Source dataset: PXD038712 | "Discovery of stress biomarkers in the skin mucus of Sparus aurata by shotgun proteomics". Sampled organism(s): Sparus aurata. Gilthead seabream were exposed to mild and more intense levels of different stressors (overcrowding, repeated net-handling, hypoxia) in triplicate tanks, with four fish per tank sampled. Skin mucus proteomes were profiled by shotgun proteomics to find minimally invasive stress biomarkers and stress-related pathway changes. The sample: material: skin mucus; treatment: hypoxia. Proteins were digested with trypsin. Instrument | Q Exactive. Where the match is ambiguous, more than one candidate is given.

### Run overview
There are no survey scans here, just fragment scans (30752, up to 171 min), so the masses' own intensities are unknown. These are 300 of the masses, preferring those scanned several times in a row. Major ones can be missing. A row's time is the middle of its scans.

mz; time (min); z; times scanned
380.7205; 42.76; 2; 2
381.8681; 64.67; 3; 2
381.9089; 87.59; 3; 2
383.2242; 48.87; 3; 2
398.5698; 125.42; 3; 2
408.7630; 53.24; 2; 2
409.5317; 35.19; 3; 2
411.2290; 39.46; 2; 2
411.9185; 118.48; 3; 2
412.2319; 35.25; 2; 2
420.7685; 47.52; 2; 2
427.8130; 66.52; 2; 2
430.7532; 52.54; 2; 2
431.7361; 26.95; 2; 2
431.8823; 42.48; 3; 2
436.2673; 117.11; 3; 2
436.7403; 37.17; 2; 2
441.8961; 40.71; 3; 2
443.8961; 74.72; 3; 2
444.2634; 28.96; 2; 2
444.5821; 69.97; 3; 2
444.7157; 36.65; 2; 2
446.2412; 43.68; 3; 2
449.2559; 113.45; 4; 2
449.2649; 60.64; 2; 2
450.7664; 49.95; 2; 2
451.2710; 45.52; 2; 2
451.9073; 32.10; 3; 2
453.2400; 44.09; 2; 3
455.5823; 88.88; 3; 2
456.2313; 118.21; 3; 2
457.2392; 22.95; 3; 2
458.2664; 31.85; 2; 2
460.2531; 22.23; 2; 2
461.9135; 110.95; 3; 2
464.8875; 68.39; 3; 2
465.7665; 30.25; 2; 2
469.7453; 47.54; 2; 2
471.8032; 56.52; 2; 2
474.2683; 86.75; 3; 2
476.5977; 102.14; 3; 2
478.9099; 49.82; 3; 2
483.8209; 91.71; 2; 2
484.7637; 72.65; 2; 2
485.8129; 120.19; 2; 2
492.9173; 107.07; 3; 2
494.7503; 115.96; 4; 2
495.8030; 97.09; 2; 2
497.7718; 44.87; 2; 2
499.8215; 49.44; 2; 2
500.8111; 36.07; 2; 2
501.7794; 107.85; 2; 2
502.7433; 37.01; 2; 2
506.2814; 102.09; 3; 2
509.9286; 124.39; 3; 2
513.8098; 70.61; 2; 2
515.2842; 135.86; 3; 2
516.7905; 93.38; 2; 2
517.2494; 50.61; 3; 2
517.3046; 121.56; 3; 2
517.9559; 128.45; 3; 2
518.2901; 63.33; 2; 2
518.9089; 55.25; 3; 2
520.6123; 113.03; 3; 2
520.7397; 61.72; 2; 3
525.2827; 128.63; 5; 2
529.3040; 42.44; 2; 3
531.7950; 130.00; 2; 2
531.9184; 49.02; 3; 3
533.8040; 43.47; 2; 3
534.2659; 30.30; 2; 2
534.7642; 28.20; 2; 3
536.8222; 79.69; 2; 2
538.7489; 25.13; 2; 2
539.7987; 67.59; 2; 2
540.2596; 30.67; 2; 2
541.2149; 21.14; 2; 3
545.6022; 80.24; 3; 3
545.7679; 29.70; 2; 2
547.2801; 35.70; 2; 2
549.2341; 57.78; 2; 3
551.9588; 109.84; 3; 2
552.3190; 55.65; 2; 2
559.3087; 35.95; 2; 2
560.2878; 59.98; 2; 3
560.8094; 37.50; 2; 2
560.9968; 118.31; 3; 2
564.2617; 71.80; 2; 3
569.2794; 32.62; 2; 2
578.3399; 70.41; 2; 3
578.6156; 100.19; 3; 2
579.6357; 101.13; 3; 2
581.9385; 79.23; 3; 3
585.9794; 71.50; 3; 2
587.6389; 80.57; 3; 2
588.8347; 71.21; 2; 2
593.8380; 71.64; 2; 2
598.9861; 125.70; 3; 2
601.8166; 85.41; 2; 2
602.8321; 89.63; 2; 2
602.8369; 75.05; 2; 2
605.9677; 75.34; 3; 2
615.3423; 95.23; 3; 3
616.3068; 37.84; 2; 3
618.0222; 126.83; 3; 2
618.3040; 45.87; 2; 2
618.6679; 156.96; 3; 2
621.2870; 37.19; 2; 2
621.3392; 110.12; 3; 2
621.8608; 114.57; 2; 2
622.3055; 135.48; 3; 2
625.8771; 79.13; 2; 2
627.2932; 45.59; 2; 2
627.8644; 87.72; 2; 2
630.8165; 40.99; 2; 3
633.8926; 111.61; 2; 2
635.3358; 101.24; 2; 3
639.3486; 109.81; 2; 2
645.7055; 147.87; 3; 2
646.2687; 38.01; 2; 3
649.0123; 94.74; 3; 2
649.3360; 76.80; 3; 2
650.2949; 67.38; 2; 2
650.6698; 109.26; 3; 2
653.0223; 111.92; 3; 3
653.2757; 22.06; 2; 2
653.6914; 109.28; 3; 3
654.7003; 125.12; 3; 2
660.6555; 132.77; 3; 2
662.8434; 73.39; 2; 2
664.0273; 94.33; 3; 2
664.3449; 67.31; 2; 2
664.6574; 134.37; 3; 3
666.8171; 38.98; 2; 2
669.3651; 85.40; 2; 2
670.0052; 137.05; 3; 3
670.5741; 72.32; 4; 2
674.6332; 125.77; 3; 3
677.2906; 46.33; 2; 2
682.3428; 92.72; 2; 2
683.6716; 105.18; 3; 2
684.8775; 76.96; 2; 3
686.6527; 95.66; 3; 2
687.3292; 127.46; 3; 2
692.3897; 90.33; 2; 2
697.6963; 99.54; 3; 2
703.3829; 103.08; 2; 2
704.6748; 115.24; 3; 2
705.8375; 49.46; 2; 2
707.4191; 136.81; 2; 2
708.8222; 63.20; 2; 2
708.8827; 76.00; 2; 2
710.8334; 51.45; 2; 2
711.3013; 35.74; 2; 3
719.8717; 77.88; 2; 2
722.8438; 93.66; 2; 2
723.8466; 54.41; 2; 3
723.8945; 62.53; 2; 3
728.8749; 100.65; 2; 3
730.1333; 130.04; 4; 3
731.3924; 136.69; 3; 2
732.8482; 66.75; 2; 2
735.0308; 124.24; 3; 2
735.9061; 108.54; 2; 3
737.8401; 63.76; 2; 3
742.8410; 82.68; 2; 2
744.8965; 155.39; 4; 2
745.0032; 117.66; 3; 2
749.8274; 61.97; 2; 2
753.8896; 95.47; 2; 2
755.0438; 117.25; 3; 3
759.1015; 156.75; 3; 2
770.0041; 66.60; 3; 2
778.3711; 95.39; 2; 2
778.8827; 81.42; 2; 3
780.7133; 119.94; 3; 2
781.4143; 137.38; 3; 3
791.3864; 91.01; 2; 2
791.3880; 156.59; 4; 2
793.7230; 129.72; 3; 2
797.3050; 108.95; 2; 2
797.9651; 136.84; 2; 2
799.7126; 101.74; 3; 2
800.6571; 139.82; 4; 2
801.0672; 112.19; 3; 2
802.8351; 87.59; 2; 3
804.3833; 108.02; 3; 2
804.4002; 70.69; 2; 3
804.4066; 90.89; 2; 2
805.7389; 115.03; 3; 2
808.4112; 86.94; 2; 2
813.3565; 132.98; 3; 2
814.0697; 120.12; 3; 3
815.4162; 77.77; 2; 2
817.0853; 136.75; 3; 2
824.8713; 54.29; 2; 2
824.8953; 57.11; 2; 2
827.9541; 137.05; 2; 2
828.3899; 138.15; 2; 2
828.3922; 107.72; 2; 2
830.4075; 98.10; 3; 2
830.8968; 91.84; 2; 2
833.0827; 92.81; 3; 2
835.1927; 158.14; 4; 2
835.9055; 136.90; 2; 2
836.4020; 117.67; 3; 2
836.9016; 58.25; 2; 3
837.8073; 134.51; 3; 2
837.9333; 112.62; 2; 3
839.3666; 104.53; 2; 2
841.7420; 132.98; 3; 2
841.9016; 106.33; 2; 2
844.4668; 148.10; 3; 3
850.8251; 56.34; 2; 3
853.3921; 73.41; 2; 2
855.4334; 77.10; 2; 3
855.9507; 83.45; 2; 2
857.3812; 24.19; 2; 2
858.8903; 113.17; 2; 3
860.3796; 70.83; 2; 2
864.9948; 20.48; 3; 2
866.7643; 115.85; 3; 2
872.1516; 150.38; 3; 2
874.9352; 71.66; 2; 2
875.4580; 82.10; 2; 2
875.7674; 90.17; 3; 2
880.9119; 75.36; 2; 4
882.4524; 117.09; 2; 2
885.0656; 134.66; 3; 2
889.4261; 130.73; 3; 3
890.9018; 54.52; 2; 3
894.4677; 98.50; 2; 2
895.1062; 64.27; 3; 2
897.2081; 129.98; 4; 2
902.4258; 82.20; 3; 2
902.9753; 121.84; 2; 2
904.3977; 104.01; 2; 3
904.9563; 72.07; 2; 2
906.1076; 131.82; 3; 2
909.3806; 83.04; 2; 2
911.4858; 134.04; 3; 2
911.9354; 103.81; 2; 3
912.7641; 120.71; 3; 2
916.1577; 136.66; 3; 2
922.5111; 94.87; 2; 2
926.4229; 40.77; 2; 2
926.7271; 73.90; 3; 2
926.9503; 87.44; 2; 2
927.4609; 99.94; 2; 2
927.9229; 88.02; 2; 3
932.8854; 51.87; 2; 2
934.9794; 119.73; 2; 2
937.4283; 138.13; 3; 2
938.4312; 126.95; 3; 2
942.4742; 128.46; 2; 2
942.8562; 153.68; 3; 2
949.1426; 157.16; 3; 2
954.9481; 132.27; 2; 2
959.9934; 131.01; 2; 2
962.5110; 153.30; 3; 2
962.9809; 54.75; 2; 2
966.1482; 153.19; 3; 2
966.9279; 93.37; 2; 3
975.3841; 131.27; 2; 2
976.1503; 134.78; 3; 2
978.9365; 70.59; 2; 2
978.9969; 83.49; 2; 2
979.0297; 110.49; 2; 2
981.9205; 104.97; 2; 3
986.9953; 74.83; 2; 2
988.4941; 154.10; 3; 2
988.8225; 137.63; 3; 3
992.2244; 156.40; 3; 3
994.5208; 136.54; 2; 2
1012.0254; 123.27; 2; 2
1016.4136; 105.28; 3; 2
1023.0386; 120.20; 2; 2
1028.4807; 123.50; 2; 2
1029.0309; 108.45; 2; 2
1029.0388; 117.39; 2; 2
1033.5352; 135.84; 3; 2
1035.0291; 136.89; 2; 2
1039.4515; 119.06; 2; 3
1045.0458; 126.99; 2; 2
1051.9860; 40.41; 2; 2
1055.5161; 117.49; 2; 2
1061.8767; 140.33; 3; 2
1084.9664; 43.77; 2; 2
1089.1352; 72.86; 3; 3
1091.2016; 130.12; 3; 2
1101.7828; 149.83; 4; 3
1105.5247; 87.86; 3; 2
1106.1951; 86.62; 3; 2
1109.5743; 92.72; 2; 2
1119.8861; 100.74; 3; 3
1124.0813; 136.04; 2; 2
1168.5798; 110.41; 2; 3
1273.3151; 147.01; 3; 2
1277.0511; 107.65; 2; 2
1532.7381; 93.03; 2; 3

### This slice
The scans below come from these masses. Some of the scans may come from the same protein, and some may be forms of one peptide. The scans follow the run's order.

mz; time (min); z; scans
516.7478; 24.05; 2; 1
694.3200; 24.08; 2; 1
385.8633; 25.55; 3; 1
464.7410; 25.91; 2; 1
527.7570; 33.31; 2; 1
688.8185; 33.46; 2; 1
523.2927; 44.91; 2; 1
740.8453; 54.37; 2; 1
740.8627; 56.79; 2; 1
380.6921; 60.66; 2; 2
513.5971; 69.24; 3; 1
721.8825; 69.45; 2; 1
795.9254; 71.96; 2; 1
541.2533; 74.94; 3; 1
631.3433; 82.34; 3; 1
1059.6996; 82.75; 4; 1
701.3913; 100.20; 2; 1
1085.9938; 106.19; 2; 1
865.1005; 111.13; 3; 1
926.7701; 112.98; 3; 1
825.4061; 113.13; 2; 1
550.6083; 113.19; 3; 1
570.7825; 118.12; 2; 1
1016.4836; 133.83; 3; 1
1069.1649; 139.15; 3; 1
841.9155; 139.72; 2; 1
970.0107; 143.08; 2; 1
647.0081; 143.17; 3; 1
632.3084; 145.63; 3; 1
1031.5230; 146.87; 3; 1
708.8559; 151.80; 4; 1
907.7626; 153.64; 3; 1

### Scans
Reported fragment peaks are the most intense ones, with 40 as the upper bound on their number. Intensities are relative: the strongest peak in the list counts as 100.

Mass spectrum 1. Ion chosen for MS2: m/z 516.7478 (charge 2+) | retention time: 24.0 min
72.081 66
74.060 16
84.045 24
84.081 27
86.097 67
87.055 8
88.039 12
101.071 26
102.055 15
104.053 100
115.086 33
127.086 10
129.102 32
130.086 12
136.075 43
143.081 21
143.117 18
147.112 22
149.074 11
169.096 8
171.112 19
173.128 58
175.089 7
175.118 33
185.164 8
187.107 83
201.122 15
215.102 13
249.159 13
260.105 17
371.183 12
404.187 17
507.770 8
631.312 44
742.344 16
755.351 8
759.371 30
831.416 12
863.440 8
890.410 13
Call: AAMQNLNDR (very strong, 99%)
Source protein: Keratin, type I cytoskeletal 13-like (LOC115575999, A0A671WD04) (or a close relative)
Peak assignments:
84.045: imm(Q-NH3)
86.097: imm(L/I)
87.055: imm(N)
88.039: imm(D)
101.071: imm(Q)
104.053: imm(M)
115.086: a2
143.081: b2
175.118: y1
371.183: y6-H2O 2+
404.187: y3
631.312: y5
742.344: y6-NH3
759.371: y6
890.410: y7

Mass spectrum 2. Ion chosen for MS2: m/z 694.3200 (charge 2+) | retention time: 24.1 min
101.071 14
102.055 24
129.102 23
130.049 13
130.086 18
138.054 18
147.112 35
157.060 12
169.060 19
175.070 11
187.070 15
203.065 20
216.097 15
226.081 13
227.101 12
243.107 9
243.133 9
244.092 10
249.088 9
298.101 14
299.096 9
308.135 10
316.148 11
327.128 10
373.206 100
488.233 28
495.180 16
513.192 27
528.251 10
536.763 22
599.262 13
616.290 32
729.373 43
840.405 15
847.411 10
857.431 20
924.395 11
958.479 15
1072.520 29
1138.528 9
Call: EGENTQIQDPEK (very strong, 99%)
Source protein: Mitochondrial nucleoid factor 1 (UQCC2, A0A2D1CMA9)
Peak assignments:
101.071: imm(Q)
102.055: a1
129.102: y1-H2O
130.086: y1-NH3
147.112: y1
169.060: b2-H2O
187.070: b2
216.097: internal-NT
226.081: internal-EN-H2O
227.101: internal-PE
244.092: internal-EN
298.101: b3-H2O
373.206: y3
488.233: y4
513.192: b5-H2O
528.251: y9-NH3 2+
536.763: y9 2+
599.262: y5-NH3
616.290: y5
729.373: y6
840.405: y7-NH3
857.431: y7
958.479: y8
1072.520: y9

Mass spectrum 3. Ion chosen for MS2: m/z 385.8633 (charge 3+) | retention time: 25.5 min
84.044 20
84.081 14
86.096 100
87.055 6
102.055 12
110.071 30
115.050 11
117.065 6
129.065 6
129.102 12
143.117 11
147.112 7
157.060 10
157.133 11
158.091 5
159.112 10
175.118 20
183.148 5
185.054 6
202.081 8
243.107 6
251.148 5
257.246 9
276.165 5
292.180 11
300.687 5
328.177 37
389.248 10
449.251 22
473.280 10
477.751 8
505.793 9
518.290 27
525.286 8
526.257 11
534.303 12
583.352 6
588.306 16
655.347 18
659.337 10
Call: SNADIHEITR (very strong, 99%)
Source protein: Annexin (LOC115571266, A0A671XDR7)
Peak assignments:
84.044: imm(E-H2O)
86.096: imm(L/I)
87.055: imm(N)
102.055: imm(E)
110.071: imm(H)
158.091: y1-NH3
175.118: y1
185.054: b2-NH3
202.081: b2
251.148: internal-IH
276.165: y2
328.177: y5 2+
389.248: y3
477.751: y8 2+
518.290: y4
526.257: y9-NH3 2+
655.347: y5

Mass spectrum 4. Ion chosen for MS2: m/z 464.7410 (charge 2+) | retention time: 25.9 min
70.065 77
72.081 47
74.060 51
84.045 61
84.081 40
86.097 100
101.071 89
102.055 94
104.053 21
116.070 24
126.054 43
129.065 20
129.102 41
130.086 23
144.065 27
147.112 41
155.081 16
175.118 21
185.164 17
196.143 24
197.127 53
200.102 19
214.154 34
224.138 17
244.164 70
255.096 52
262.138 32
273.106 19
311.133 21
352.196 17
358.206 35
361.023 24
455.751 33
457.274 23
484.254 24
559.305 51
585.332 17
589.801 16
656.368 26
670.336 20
Call: [Acetyl]-TEAQVNPK (very strong, 99%)
Source protein: NHP2-like protein 1 (SNU13, A0A671TVU0)
Peak assignments:
70.065: imm(P)
72.081: imm(V)
74.060: imm(T)
84.045: imm(E-H2O)
84.081: imm(K-NH3)
101.071: imm(Q)
102.055: imm(E)
116.070: a1
129.102: y1-H2O
130.086: y1-NH3
144.065: b1
147.112: y1
244.164: y2
255.096: b2-H2O
273.106: b2
358.206: y3
457.274: y4
585.332: y5
656.368: y6

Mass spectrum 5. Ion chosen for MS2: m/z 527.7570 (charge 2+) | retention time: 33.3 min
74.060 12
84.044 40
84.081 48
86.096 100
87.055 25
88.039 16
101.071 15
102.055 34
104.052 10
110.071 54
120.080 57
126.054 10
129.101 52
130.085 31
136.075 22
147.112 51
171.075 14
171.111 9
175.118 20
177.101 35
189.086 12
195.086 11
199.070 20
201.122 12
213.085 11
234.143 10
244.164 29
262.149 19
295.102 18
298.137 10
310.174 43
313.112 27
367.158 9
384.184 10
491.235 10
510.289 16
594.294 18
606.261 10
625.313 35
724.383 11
Call: ESNVDSIYK (very strong, 99%)
Source protein: Fibrinogen alpha chain (fga, A0A671UFZ0)
Peak assignments:
84.044: imm(E-H2O)
84.081: imm(K-NH3)
86.096: imm(L/I)
87.055: imm(N)
88.039: imm(D)
102.055: a1
129.101: y1-H2O
130.085: y1-NH3
136.075: imm(Y)
147.112: y1
189.086: a2
199.070: b2-H2O
201.122: internal-SI
310.174: y2
313.112: b3-H2O
510.289: y4
625.313: y5
724.383: y6

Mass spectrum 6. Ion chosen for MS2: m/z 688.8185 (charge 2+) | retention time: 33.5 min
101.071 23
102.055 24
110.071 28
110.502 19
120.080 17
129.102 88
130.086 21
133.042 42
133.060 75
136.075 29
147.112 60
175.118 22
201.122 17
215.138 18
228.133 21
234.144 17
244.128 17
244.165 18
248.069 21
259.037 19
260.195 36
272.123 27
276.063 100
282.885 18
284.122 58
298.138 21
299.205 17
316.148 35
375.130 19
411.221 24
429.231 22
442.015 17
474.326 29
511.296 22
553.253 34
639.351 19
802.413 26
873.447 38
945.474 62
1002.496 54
Call: DC[Carbamidomethyl]VEAYQNHLK (very strong, 99%)
Source protein: Fibrinogen alpha chain (fga, A0A671UFZ0)
Peak assignments:
101.071: imm(Q)
102.055: imm(E)
110.071: imm(H)
129.102: y1-H2O
130.086: y1-NH3
133.042: imm(C(cam))
136.075: imm(Y)
147.112: y1
248.069: a2
260.195: y2
276.063: b2
375.130: b3
511.296: y4
639.351: y5
802.413: y6
873.447: y7
1002.496: y8

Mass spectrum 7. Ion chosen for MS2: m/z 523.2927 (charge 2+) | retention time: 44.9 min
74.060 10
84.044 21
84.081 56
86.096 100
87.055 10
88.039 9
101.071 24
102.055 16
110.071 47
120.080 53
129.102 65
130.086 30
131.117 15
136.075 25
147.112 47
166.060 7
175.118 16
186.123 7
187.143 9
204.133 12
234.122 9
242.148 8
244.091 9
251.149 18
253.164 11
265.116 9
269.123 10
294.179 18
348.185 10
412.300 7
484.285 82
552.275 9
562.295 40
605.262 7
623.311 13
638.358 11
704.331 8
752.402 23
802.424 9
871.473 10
Call: LRVDPGNFK (very strong, 99%)
Source protein: Alpha-1 globin (LOC115576217, Q19LH3)
Peak assignments:
84.081: imm(K-NH3)
86.096: imm(L/I)
87.055: imm(N)
88.039: imm(D)
120.080: imm(F)
129.102: y1-H2O
130.086: y1-NH3
147.112: y1
253.164: b2-NH3
269.123: internal-PGN
294.179: y2
484.285: b4
562.295: y5
638.358: b6
752.402: b7

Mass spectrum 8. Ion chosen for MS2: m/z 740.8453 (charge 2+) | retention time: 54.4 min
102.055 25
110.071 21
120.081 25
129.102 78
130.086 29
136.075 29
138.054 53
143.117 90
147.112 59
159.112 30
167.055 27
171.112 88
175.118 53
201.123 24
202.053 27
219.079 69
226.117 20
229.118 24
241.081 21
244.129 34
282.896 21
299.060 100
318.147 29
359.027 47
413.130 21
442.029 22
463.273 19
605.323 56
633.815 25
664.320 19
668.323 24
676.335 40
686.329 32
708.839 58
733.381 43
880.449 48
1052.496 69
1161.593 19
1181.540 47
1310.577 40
Call: AVEEGDFQSETIR (strong, 90%)
Source protein: Interferon-related developmental regulator 1 (IFRD1, A0A671YAY4)
Peak assignments:
102.055: imm(E)
120.081: imm(F)
143.117: a2
171.112: b2
175.118: y1
605.323: y5
733.381: y6
880.449: y7
1052.496: y9
1181.540: y10
1310.577: y11

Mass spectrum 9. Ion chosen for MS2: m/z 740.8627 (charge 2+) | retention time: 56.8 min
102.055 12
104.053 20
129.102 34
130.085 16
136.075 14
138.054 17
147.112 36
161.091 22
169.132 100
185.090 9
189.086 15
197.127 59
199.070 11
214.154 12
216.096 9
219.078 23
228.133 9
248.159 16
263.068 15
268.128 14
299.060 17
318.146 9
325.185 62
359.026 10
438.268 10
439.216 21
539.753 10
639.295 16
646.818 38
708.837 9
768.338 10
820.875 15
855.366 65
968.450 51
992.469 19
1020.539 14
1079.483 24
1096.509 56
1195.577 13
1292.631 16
Call: TSPVQISEAEYEK (very strong, 99%)
Source protein: Frataxin, mitochondrial (FXN, A0A671VJA1)
Peak assignments:
102.055: imm(E)
129.102: y1-H2O
130.085: y1-NH3
136.075: imm(Y)
147.112: y1
161.091: a2
169.132: internal-PV-CO
185.090: internal-SP
189.086: b2
197.127: internal-PV
228.133: internal-VQ
268.128: b3-H2O
325.185: internal-PVQ
438.268: internal-PVQI
439.216: y3
539.753: y9-H2O 2+
639.295: y5
646.818: y11 2+
768.338: y6
855.366: y7
968.450: y8
1079.483: y9-NH3
1096.509: y9
1195.577: y10
1292.631: y11

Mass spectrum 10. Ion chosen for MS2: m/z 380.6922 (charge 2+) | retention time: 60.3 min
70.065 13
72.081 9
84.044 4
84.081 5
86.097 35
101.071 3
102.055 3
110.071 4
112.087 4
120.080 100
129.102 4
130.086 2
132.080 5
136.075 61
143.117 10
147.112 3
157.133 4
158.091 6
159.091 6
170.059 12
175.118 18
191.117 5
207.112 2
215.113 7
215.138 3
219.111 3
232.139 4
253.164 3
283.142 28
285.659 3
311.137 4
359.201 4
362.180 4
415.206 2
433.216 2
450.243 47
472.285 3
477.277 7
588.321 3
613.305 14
Call: no confident match

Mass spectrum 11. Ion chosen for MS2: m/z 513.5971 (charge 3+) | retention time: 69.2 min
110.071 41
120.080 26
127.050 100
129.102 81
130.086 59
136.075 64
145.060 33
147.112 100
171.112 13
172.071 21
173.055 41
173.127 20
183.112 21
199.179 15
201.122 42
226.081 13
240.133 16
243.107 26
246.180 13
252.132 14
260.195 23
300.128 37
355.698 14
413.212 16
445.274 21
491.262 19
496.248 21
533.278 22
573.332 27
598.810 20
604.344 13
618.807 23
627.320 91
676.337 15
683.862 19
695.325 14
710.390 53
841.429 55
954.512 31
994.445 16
Call: unidentified

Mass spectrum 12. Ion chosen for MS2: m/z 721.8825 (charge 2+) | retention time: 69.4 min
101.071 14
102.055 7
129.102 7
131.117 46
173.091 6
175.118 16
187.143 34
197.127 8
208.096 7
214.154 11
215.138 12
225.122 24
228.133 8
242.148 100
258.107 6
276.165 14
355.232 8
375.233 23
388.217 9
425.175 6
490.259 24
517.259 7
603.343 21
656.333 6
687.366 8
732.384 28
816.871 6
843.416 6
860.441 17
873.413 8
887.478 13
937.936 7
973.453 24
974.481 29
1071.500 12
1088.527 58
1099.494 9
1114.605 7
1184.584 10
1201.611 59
Call: LQINNQEIDVTR (very strong, 99%)
Source protein: Inter-alpha-trypsin inhibitor heavy chain 3b, tandem duplicate 2 (itih3b.2, A0A671YDN4)
Peak assignments:
101.071: imm(Q)
102.055: imm(E)
175.118: y1
214.154: a2
225.122: b2-NH3
228.133: internal-IN
242.148: b2
258.107: internal-QE
276.165: y2
355.232: b3
375.233: y3
490.259: y4
603.343: y5
656.333: y11-H2O 2+
732.384: y6
843.416: y7-NH3
860.441: y7
974.481: y8
1071.500: y9-NH3
1088.527: y9
1184.584: y10-NH3
1201.611: y10

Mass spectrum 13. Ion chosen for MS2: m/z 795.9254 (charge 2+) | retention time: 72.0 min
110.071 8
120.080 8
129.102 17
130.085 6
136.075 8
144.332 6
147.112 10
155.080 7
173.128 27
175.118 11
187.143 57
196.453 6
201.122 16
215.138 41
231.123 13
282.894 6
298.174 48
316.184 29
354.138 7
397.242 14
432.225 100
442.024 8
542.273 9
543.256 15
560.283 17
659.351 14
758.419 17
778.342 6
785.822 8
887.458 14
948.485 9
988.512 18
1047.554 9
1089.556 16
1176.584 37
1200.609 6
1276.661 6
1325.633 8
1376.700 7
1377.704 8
Call: TLTVSTTEVVQPGMK (very strong, 99%)
Source protein: DnaJ heat shock protein family (Hsp40) member B1b (dnajb1b, A0A671WZC5)
Peak assignments:
129.102: y1-H2O
130.085: y1-NH3
147.112: y1
155.080: internal-PG
173.128: internal-TV-CO
187.143: a2
201.122: internal-TV
215.138: b2
298.174: b3-H2O
316.184: b3
397.242: b4-H2O
432.225: y4
543.256: y5-NH3
560.283: y5
659.351: y6
758.419: y7
887.458: y8
988.512: y9
1089.556: y10
1176.584: y11
1376.700: y13
1377.704: y13 M+1

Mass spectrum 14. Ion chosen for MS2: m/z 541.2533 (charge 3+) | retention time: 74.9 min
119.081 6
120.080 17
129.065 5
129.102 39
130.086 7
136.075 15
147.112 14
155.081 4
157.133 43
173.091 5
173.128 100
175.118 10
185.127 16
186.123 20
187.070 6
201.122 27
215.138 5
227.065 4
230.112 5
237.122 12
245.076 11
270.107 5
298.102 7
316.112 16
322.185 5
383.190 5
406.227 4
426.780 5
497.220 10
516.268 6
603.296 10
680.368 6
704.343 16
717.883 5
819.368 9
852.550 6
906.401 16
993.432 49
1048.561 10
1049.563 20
Call: SLEDAISSDTSGHFR (very strong, 99%)
Source protein: Annexin (LOC115571266, A0A671XDR7)
Peak assignments:
120.080: imm(F)
157.133: internal-AI-CO
173.128: a2
175.118: y1
185.127: internal-AI
187.070: internal-DA
201.122: b2
227.065: internal-ED-H2O
245.076: internal-ED
298.102: internal-EDA-H2O
316.112: internal-EDA
322.185: y2
497.220: y9 2+
516.268: y4
603.296: y5
704.343: y6
819.368: y7
906.401: y8
993.432: y9

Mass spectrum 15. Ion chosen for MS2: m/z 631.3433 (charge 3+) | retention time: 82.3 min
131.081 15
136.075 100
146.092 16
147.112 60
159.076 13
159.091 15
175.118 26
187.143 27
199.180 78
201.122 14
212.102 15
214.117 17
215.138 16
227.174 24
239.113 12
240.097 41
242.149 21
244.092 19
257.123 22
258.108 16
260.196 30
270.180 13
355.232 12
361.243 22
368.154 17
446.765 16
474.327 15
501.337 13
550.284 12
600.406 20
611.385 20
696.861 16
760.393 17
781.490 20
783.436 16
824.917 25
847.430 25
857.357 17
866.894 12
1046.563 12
Call: LLQQQEQDQGLHLTIK (very strong, 99%)
Source protein: Protein-glutamine gamma-glutamyltransferase 2 (TGM2, A0A671XK09)
Peak assignments:
147.112: y1
199.180: a2
227.174: b2
260.196: y2
355.232: b3
361.243: y3
446.765: y8-NH3 2+
474.327: y4
611.385: y5
696.861: y12-NH3 2+
760.393: y13-H2O 2+
781.490: y7
824.917: y14-NH3 2+

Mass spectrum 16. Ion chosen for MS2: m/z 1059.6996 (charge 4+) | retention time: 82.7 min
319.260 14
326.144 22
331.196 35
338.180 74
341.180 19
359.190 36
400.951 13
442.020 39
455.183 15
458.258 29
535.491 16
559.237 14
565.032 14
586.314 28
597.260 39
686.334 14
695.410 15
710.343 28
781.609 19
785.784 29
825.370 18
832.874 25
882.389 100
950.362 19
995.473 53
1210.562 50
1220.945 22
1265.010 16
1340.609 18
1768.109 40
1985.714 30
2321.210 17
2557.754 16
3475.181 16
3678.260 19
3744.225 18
Call: STGIVQPGGENEDEDAHSDDTNSNTPNNESQLGDLSGDYR picked at isotope +1 (weak, 55%); STGIVQPGGENEDEDAHSDDTNSN[Deamidated]TPNNESQLGDLSGDYR (very weak, 15%); STGIVQPGGENEDEDAHSDDTN[Deamidated]SNTPNNESQLGDLSGDYR (very weak, 10%); STGIVQPGGEN[Deamidated]EDEDAHSDDTNSNTPNNESQLGDLSGDYR (very weak, 10%)
Source protein: Protein phosphatase 1 regulatory subunit (ppp1r12c, A0A671TMA3)
Peak assignments (first sequence):
326.144: internal-PNN
331.196: a4
338.180: y2
341.180: b4-H2O
359.190: b4
455.183: internal-PNNE
458.258: b5
586.314: b6
597.260: y5
710.343: y6
825.370: y7
832.874: y15 2+
882.389: y8
995.473: y9
1210.562: y11

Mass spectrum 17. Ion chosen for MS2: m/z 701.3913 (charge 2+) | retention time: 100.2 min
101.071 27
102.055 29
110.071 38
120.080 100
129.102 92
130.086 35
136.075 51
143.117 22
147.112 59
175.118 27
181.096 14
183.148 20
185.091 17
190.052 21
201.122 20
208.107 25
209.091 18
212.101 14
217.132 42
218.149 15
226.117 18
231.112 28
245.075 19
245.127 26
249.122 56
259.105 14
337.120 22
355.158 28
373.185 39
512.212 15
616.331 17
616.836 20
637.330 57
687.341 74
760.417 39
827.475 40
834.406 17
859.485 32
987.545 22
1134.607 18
Call: GLPFQVSGQEIVK (very strong, 99%)
Source protein: G-rich RNA sequence binding factor 1 (grsf1, A0A671U8V4)
Peak assignments:
101.071: imm(Q)
102.055: imm(E)
120.080: imm(F)
129.102: y1-H2O
130.086: y1-NH3
143.117: a2
147.112: y1
373.185: internal-PFQ
616.331: y11 2+
616.836: y11 2+ M+1
760.417: y7
859.485: y8
987.545: y9
1134.607: y10

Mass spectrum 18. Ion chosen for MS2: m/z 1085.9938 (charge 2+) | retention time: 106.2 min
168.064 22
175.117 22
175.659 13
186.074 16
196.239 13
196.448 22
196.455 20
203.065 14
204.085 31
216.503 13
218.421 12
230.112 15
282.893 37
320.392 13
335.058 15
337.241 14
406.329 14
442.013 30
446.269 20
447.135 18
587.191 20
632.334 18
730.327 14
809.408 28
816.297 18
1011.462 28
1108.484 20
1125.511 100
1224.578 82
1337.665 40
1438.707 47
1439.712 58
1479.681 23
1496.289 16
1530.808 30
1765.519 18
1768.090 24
Call: SDEDGTQTLVNSDEFSGLTR (very strong, 99%)
Source protein: leucine--tRNA ligase (LARS2, A0A671WA09)
Peak assignments:
175.117: y1
203.065: b2
230.112: internal-TQ
446.269: y4
447.135: b4
587.191: b6-H2O
809.408: y7
816.297: b8-H2O
1011.462: y9
1108.484: y10-NH3
1125.511: y10
1224.578: y11
1337.665: y12
1438.707: y13
1439.712: y13 M+1

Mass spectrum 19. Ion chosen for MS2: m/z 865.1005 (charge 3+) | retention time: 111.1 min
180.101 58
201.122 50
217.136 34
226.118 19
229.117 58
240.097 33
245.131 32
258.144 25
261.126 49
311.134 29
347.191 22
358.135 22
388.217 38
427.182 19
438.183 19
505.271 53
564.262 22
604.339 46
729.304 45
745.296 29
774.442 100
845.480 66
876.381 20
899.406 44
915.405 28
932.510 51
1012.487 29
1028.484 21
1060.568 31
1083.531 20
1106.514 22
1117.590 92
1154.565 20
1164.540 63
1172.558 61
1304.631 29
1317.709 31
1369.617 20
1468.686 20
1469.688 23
Call: EQAQQQYTEAVSLGQSAGIVSSVGR (strong, 90%)
Source protein: Inter-alpha-trypsin inhibitor heavy chain 3b, tandem duplicate 2 (itih3b.2, A0A671YDN4)
Peak assignments:
240.097: b2-H2O
258.144: internal-AVS
311.134: b3-H2O
505.271: y5
604.339: y6
774.442: y8
845.480: y9
876.381: b7
932.510: y10
1060.568: y11
1117.590: y12
1317.709: y14

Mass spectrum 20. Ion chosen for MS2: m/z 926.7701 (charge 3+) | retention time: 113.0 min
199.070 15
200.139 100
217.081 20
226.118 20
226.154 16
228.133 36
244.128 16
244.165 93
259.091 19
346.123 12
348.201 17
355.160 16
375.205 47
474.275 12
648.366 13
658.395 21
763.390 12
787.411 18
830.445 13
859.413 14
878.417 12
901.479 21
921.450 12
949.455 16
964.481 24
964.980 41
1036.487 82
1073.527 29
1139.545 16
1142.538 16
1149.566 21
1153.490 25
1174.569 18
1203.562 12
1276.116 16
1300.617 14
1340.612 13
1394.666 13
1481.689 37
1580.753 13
Call: VGSEEEGYPLHVSGYTGDAGDALVMPK (very strong, 99%)
Source protein: Fibrinogen alpha chain (fga, A0A671UFZ0)
Peak assignments:
199.070: internal-SE-H2O
217.081: internal-SE
226.118: b3-H2O
226.154: y2-H2O
244.128: b3
244.165: y2
259.091: internal-EE
346.123: internal-SEE
348.201: internal-PLH
355.160: b4-H2O
375.205: y3
474.275: y4
658.395: y6
830.445: y8
859.413: y17 2+
901.479: y9
964.481: y19 2+
964.980: y19 2+ M+1
1073.527: y11
1174.569: y12
1203.562: y23 2+
1394.666: y14
1481.689: y15
1580.753: y16

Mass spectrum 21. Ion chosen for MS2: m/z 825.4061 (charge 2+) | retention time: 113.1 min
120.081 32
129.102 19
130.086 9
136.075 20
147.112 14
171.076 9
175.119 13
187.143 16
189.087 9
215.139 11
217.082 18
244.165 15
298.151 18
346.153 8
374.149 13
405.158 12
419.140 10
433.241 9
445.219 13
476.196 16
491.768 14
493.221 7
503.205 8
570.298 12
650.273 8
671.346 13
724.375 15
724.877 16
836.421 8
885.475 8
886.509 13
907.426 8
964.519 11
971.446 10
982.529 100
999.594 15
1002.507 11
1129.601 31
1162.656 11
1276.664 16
Call: GGMGAFFPTLTHTGGAK (very strong, 99%)
Source protein: Fibrinogen alpha chain (fga, A0A671UFZ0)
Peak assignments:
120.081: imm(F)
129.102: y1-H2O
130.086: y1-NH3
147.112: y1
187.143: internal-TL-CO
215.139: internal-TL
346.153: a5
374.149: b5
433.241: y5
491.768: y10 2+
503.205: b6-H2O
570.298: y6
650.273: b7-H2O
671.346: y7
885.475: y9
964.519: y10-H2O
982.529: y10
1129.601: y11
1276.664: y12

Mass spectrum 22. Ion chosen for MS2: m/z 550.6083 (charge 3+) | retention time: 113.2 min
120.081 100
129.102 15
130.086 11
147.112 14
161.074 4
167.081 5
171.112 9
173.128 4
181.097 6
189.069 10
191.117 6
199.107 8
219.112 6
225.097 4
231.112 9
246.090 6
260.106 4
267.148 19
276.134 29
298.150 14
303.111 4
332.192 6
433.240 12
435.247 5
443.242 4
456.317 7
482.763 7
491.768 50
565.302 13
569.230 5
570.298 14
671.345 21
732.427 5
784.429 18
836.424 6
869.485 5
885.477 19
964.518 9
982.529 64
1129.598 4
The same neutral mass as scan 21, in a different charge state and at about the same time. Recurring here: scan 21's y1, y5, y6, y7, y9, y10, y10 2+ and y11.
Call: GGMGAFFPTLTHTGGAK (very strong, 99%)
Source protein: Fibrinogen alpha chain (fga, A0A671UFZ0)
Peak assignments:
120.081: imm(F)
129.102: y1-H2O
130.086: y1-NH3
147.112: y1
161.074: internal-GM-CO
171.112: internal-PT-CO
181.097: internal-PT-H2O
189.069: internal-GM
191.117: internal-AF-CO
199.107: internal-PT
219.112: internal-AF
246.090: b3
260.106: internal-MGA
276.134: internal-GAF
303.111: b4
332.192: y4
433.240: y5
443.242: y9 2+
482.763: y10-H2O 2+
491.768: y10 2+
565.302: y11 2+
570.298: y6
671.345: y7
784.429: y8
885.477: y9
964.518: y10-H2O
982.529: y10
1129.598: y11

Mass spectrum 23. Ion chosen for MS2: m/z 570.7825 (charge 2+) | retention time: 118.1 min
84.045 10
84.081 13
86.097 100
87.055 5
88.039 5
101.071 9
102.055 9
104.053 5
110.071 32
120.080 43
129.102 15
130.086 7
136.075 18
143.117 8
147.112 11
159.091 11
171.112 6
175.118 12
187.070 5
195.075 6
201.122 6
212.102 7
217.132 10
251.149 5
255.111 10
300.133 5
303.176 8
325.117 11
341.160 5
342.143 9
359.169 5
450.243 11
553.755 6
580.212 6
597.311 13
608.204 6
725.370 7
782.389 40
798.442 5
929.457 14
Call: NPFGQFFGAR (very strong, 99%)
Source protein: DnaJ heat shock protein family (Hsp40) member B1b (dnajb1b, A0A671WZC5)
Peak assignments:
84.045: imm(Q-NH3)
87.055: a1
101.071: imm(Q)
120.080: imm(F)
175.118: y1
195.075: b2-NH3
212.102: b2
303.176: y3
341.160: b3-H2O
342.143: b3-NH3
359.169: b3
450.243: y4
597.311: y5
725.370: y6
782.389: y7
929.457: y8

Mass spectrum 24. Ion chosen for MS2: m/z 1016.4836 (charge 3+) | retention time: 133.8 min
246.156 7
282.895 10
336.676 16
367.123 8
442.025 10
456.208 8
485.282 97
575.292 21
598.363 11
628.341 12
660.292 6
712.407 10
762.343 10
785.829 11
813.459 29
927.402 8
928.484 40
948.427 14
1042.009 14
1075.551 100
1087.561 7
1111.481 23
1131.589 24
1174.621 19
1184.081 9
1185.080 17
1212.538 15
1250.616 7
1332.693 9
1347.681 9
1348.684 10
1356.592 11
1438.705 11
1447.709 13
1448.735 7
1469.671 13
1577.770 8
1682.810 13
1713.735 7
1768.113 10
Call: no confident match

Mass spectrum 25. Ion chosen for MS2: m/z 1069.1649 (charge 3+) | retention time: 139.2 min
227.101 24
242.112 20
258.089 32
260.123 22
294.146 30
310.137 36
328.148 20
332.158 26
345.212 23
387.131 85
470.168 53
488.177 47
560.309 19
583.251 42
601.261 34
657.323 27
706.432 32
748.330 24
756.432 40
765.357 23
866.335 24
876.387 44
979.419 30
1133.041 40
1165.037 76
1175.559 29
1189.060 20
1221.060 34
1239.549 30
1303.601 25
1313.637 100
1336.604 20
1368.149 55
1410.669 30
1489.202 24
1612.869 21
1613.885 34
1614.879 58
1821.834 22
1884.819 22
Call: none found

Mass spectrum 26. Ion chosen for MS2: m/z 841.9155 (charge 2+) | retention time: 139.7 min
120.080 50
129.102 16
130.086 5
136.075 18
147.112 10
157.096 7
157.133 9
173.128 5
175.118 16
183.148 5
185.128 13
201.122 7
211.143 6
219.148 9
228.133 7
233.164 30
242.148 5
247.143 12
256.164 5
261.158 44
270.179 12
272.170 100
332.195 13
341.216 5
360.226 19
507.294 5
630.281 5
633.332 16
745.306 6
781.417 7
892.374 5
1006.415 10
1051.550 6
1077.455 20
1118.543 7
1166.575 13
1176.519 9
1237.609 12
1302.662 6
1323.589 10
Call: FLVFVANFDENDPR (very strong, 99%)
Source protein: Rab GDP dissociation inhibitor (GDI2, A0A671WSN2)
Peak assignments:
120.080: imm(F)
175.118: y1
219.148: internal-VF-CO
233.164: a2
247.143: internal-VF
261.158: b2
272.170: y2
360.226: b3
507.294: b4
630.281: y5
745.306: y6
892.374: y7
1006.415: y8
1077.455: y9
1176.519: y10
1323.589: y11
Probable co-eluting peptide: AIFLADGNVLTTGFSR (2+), giving b2 185.128, b3 332.195, y7 781.417, y10 1051.550, y11 1166.575, y12 1237.609

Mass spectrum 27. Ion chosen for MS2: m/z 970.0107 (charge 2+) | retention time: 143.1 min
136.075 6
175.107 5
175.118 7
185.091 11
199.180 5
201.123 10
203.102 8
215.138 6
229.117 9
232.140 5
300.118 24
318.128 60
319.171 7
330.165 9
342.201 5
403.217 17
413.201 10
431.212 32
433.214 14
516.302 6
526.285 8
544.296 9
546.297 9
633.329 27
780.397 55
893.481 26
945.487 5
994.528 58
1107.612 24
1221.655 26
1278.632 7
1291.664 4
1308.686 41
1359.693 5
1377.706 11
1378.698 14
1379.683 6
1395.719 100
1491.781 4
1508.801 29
Call: TTDLLSSNLTIFSLNSGR (very strong, 99%)
Source protein: Proteasome subunit beta (LOC115579010, A0A671XE49)
Peak assignments:
175.107: a2
175.118: y1
185.091: b2-H2O
201.123: internal-LS
203.102: b2
215.138: internal-LT
229.117: internal-DL
232.140: y2
300.118: b3-H2O
318.128: b3
319.171: y3
330.165: internal-TDL
342.201: internal-DLL
403.217: a4
413.201: b4-H2O
431.212: b4
433.214: y4
516.302: a5
526.285: b5-H2O
544.296: b5
546.297: y5
633.329: y6
780.397: y7
893.481: y8
945.487: b9
994.528: y9
1107.612: y10
1221.655: y11
1291.664: y12-NH3
1308.686: y12
1377.706: y13-H2O
1378.698: y13-NH3
1395.719: y13
1491.781: y14-NH3
1508.801: y14

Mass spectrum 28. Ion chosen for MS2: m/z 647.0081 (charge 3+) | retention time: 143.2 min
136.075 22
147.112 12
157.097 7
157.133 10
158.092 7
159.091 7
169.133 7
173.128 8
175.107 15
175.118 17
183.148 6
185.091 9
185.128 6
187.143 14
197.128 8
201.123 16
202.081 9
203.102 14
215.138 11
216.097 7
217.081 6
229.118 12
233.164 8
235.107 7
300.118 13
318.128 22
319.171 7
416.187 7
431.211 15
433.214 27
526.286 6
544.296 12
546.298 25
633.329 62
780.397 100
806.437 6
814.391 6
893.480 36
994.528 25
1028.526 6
The same neutral mass as scan 27, at another charge and at about the same time. Recurring here: scan 27's y1, y3, y4, y5, y6, y7, y8 and y9.
Call: TTDLLSSNLTIFSLNSGR (very strong, 99%)
Source protein: Proteasome subunit beta (LOC115579010, A0A671XE49)
Peak assignments:
158.092: y1-NH3
173.128: internal-LS-CO
175.107: a2
175.118: y1
185.091: b2-H2O
187.143: internal-LT-CO
197.128: internal-LT-H2O
201.123: internal-LS
202.081: internal-SN
203.102: b2
215.138: internal-LT
217.081: internal-TD
229.118: internal-DL
235.107: internal-FS
300.118: b3-H2O
318.128: b3
319.171: y3
416.187: y4-NH3
431.211: b4
433.214: y4
526.286: b5-H2O
544.296: b5
546.298: y5
633.329: y6
780.397: y7
814.391: b8-H2O
893.480: y8
994.528: y9
1028.526: b10-H2O

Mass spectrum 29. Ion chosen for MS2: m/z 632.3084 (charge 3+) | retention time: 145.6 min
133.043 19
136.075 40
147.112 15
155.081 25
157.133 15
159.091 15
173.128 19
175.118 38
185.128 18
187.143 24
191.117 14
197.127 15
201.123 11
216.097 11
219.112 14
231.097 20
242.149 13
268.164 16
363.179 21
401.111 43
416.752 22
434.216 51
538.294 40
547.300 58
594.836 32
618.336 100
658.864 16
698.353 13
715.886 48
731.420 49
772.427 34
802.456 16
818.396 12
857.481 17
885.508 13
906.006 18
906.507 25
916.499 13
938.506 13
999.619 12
Call: EEC[Carbamidomethyl]LQFATNALALAMGR (very strong, 99%)
Source protein: proteasome endopeptidase complex (psmb12, A0A671XGN4)
Peak assignments:
133.043: imm(C(cam))
157.133: internal-AL-CO
175.118: y1
185.128: internal-AL
191.117: internal-FA-CO
216.097: internal-TN
219.112: internal-FA
231.097: a2
242.149: internal-LQ
363.179: y3
401.111: b3-H2O
434.216: y4
547.300: y5
618.336: y6
731.420: y7
802.456: y8
916.499: y9

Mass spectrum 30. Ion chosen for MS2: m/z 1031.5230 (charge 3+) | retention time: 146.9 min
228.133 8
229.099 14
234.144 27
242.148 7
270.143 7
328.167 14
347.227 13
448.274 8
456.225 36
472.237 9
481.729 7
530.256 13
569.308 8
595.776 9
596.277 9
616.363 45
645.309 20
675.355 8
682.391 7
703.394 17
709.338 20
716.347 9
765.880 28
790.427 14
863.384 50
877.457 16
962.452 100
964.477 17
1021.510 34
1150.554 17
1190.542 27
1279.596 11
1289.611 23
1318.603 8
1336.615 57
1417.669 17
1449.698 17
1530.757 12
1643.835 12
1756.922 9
Call: REDVFTDVPMVQLLLGEEGSSSSPATISK (very strong, 99%)
Source protein: Fibrinogen alpha chain (fga, A0A671UFZ0)
Peak assignments:
228.133: internal-VQ
229.099: internal-PM
234.144: y2
242.148: internal-QL
270.143: internal-PAT
328.167: internal-VPM
347.227: y3
448.274: y4
456.225: internal-PMVQ
481.729: b8 2+
530.256: b9 2+
569.308: internal-PMVQL
595.776: b10 2+
596.277: b10 2+ M+1
616.363: y6
645.309: b11 2+
682.391: internal-PMVQLL
703.394: y7
709.338: b12 2+
716.347: y15-H2O 2+
765.880: b13 2+
790.427: y8
863.384: b7
877.457: y9
962.452: b8
1021.510: y11
1150.554: y12
1190.542: b10
1279.596: y13
1289.611: b11
1318.603: y14-H2O
1336.615: y14
1417.669: b12
1449.698: y15
1530.757: b13
1643.835: b14
1756.922: b15

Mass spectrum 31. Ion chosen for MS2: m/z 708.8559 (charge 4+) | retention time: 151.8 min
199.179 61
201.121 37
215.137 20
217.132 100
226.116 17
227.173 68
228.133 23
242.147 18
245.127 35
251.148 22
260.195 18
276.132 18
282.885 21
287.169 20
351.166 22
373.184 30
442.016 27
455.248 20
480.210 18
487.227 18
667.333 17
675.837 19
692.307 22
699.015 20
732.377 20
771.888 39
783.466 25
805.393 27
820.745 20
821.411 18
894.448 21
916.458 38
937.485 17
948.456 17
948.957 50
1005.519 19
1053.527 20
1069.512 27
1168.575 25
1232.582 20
Call: PFQNLSLHPASSALHYSIELFEGM[Oxidation]K (strong, 90%)
Source protein: Branched-chain-amino-acid aminotransferase (BCAT2, A0A671XCP9)
Peak assignments:
217.132: a2
245.127: b2
287.169: y3-CH4SO
351.166: y3
373.184: b3
480.210: y4
487.227: b4
667.333: b13-NH3 2+
675.837: b13 2+
732.377: b14 2+
820.745: y22 3+
916.458: y17-CH4SO 2+
937.485: b8
948.456: y17 2+
1005.519: y9-CH4SO
1069.512: y9
1168.575: b21-NH3 2+
1232.582: y10

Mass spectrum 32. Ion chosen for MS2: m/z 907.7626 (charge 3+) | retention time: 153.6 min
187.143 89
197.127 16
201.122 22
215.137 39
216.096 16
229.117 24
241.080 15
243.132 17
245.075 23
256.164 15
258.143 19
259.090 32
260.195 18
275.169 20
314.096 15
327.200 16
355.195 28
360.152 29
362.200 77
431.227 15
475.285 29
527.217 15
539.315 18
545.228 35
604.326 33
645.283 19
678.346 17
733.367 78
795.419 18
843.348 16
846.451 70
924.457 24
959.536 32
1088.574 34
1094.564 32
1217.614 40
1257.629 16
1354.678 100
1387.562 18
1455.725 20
Call: SNGGQTPFDVADESVEELLEELSQK (strong, 90%)
Source protein: Protein phosphatase 1 regulatory subunit (ppp1r12c, A0A671TMA3)
Peak assignments:
201.122: internal-LS
215.137: internal-EL-CO
216.096: internal-SQ
229.117: internal-VE
241.080: internal-EE-H2O
243.132: internal-EL
245.075: internal-DE
258.143: y2-NH3
259.090: internal-EE
275.169: y2
360.152: internal-PFD
362.200: y3
475.285: y4
527.217: b6-H2O
545.228: b6
604.326: y5
645.283: internal-PFDVAD
733.367: y6
846.451: y7
959.536: y8
1088.574: y9
1217.614: y10
1387.562: b14-H2O

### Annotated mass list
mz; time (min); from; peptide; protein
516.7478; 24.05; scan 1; AAMQNLNDR; Keratin, type I cytoskeletal 13-like (A0A671WD04) (or a close relative)
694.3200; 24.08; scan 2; EGENTQIQDPEK; UQCC2
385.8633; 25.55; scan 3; SNADIHEITR; Annexin (A0A671XDR7)
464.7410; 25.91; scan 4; [Acetyl]-TEAQVNPK; SNU13
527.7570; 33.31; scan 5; ESNVDSIYK; fga
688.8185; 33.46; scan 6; DC[Carbamidomethyl]VEAYQNHLK; fga
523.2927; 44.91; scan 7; LRVDPGNFK; Alpha-1 globin (Q19LH3)
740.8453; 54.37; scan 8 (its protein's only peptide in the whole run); AVEEGDFQSETIR; IFRD1 (rests on one peptide)
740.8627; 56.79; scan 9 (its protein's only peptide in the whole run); TSPVQISEAEYEK; FXN (rests on one peptide)
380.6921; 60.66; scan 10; unlabelled; -
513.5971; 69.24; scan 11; unlabelled; -
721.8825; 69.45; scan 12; LQINNQEIDVTR; itih3b.2
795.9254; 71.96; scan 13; TLTVSTTEVVQPGMK; dnajb1b
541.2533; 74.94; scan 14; SLEDAISSDTSGHFR; Annexin (A0A671XDR7)
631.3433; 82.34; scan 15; LLQQQEQDQGLHLTIK; TGM2
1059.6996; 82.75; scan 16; STGIVQPGGENEDEDAHSDDTNSNTPNNESQLGDLSGDYR picked at isotope +1 (uncertain); ppp1r12c
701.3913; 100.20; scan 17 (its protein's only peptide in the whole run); GLPFQVSGQEIVK; grsf1 (rests on one peptide)
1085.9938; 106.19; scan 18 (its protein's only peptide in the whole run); SDEDGTQTLVNSDEFSGLTR; LARS2 (rests on one peptide)
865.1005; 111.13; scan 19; EQAQQQYTEAVSLGQSAGIVSSVGR; itih3b.2
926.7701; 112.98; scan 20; VGSEEEGYPLHVSGYTGDAGDALVMPK; fga
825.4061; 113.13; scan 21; GGMGAFFPTLTHTGGAK; fga
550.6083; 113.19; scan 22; GGMGAFFPTLTHTGGAK; fga
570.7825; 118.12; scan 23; NPFGQFFGAR; dnajb1b
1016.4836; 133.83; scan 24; unlabelled; -
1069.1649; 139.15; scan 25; unlabelled; -
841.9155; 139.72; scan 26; FLVFVANFDENDPR; GDI2
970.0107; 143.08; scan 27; TTDLLSSNLTIFSLNSGR; Proteasome subunit beta (A0A671XE49)
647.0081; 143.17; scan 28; TTDLLSSNLTIFSLNSGR; Proteasome subunit beta (A0A671XE49)
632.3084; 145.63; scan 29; EEC[Carbamidomethyl]LQFATNALALAMGR; psmb12
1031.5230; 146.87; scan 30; REDVFTDVPMVQLLLGEEGSSSSPATISK; fga
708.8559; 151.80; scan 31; PFQNLSLHPASSALHYSIELFEGM[Oxidation]K; BCAT2
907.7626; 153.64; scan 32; SNGGQTPFDVADESVEELLEELSQK; ppp1r12c

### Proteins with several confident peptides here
- Scans 3 and 14: 2 peptides of Annexin (LOC115571266, A0A671XDR7). These scans cover residues 313-322 and 331-345 of its 515 residues.
- Scans 5, 6, 20, 21, 22 and 30: 5 peptides of Fibrinogen alpha chain (fga, A0A671UFZ0). These scans cover residues 257-265, 278-306, 415-431, 488-498 and 604-630 of its 723 residues.
- Scans 12 and 19: 2 peptides of Inter-alpha-trypsin inhibitor heavy chain 3b, tandem duplicate 2 (itih3b.2, A0A671YDN4). These scans cover residues 93-117 and 878-889 of its 926 residues.
- Scans 13 and 23: 2 peptides of DnaJ heat shock protein family (Hsp40) member B1b (dnajb1b, A0A671WZC5). These scans cover residues 109-118 and 288-302 of its 349 residues.
- Scans 16 and 32: 2 peptides of Protein phosphatase 1 regulatory subunit (ppp1r12c, A0A671TMA3). These scans cover residues 311-335 and 565-604 of its 702 residues.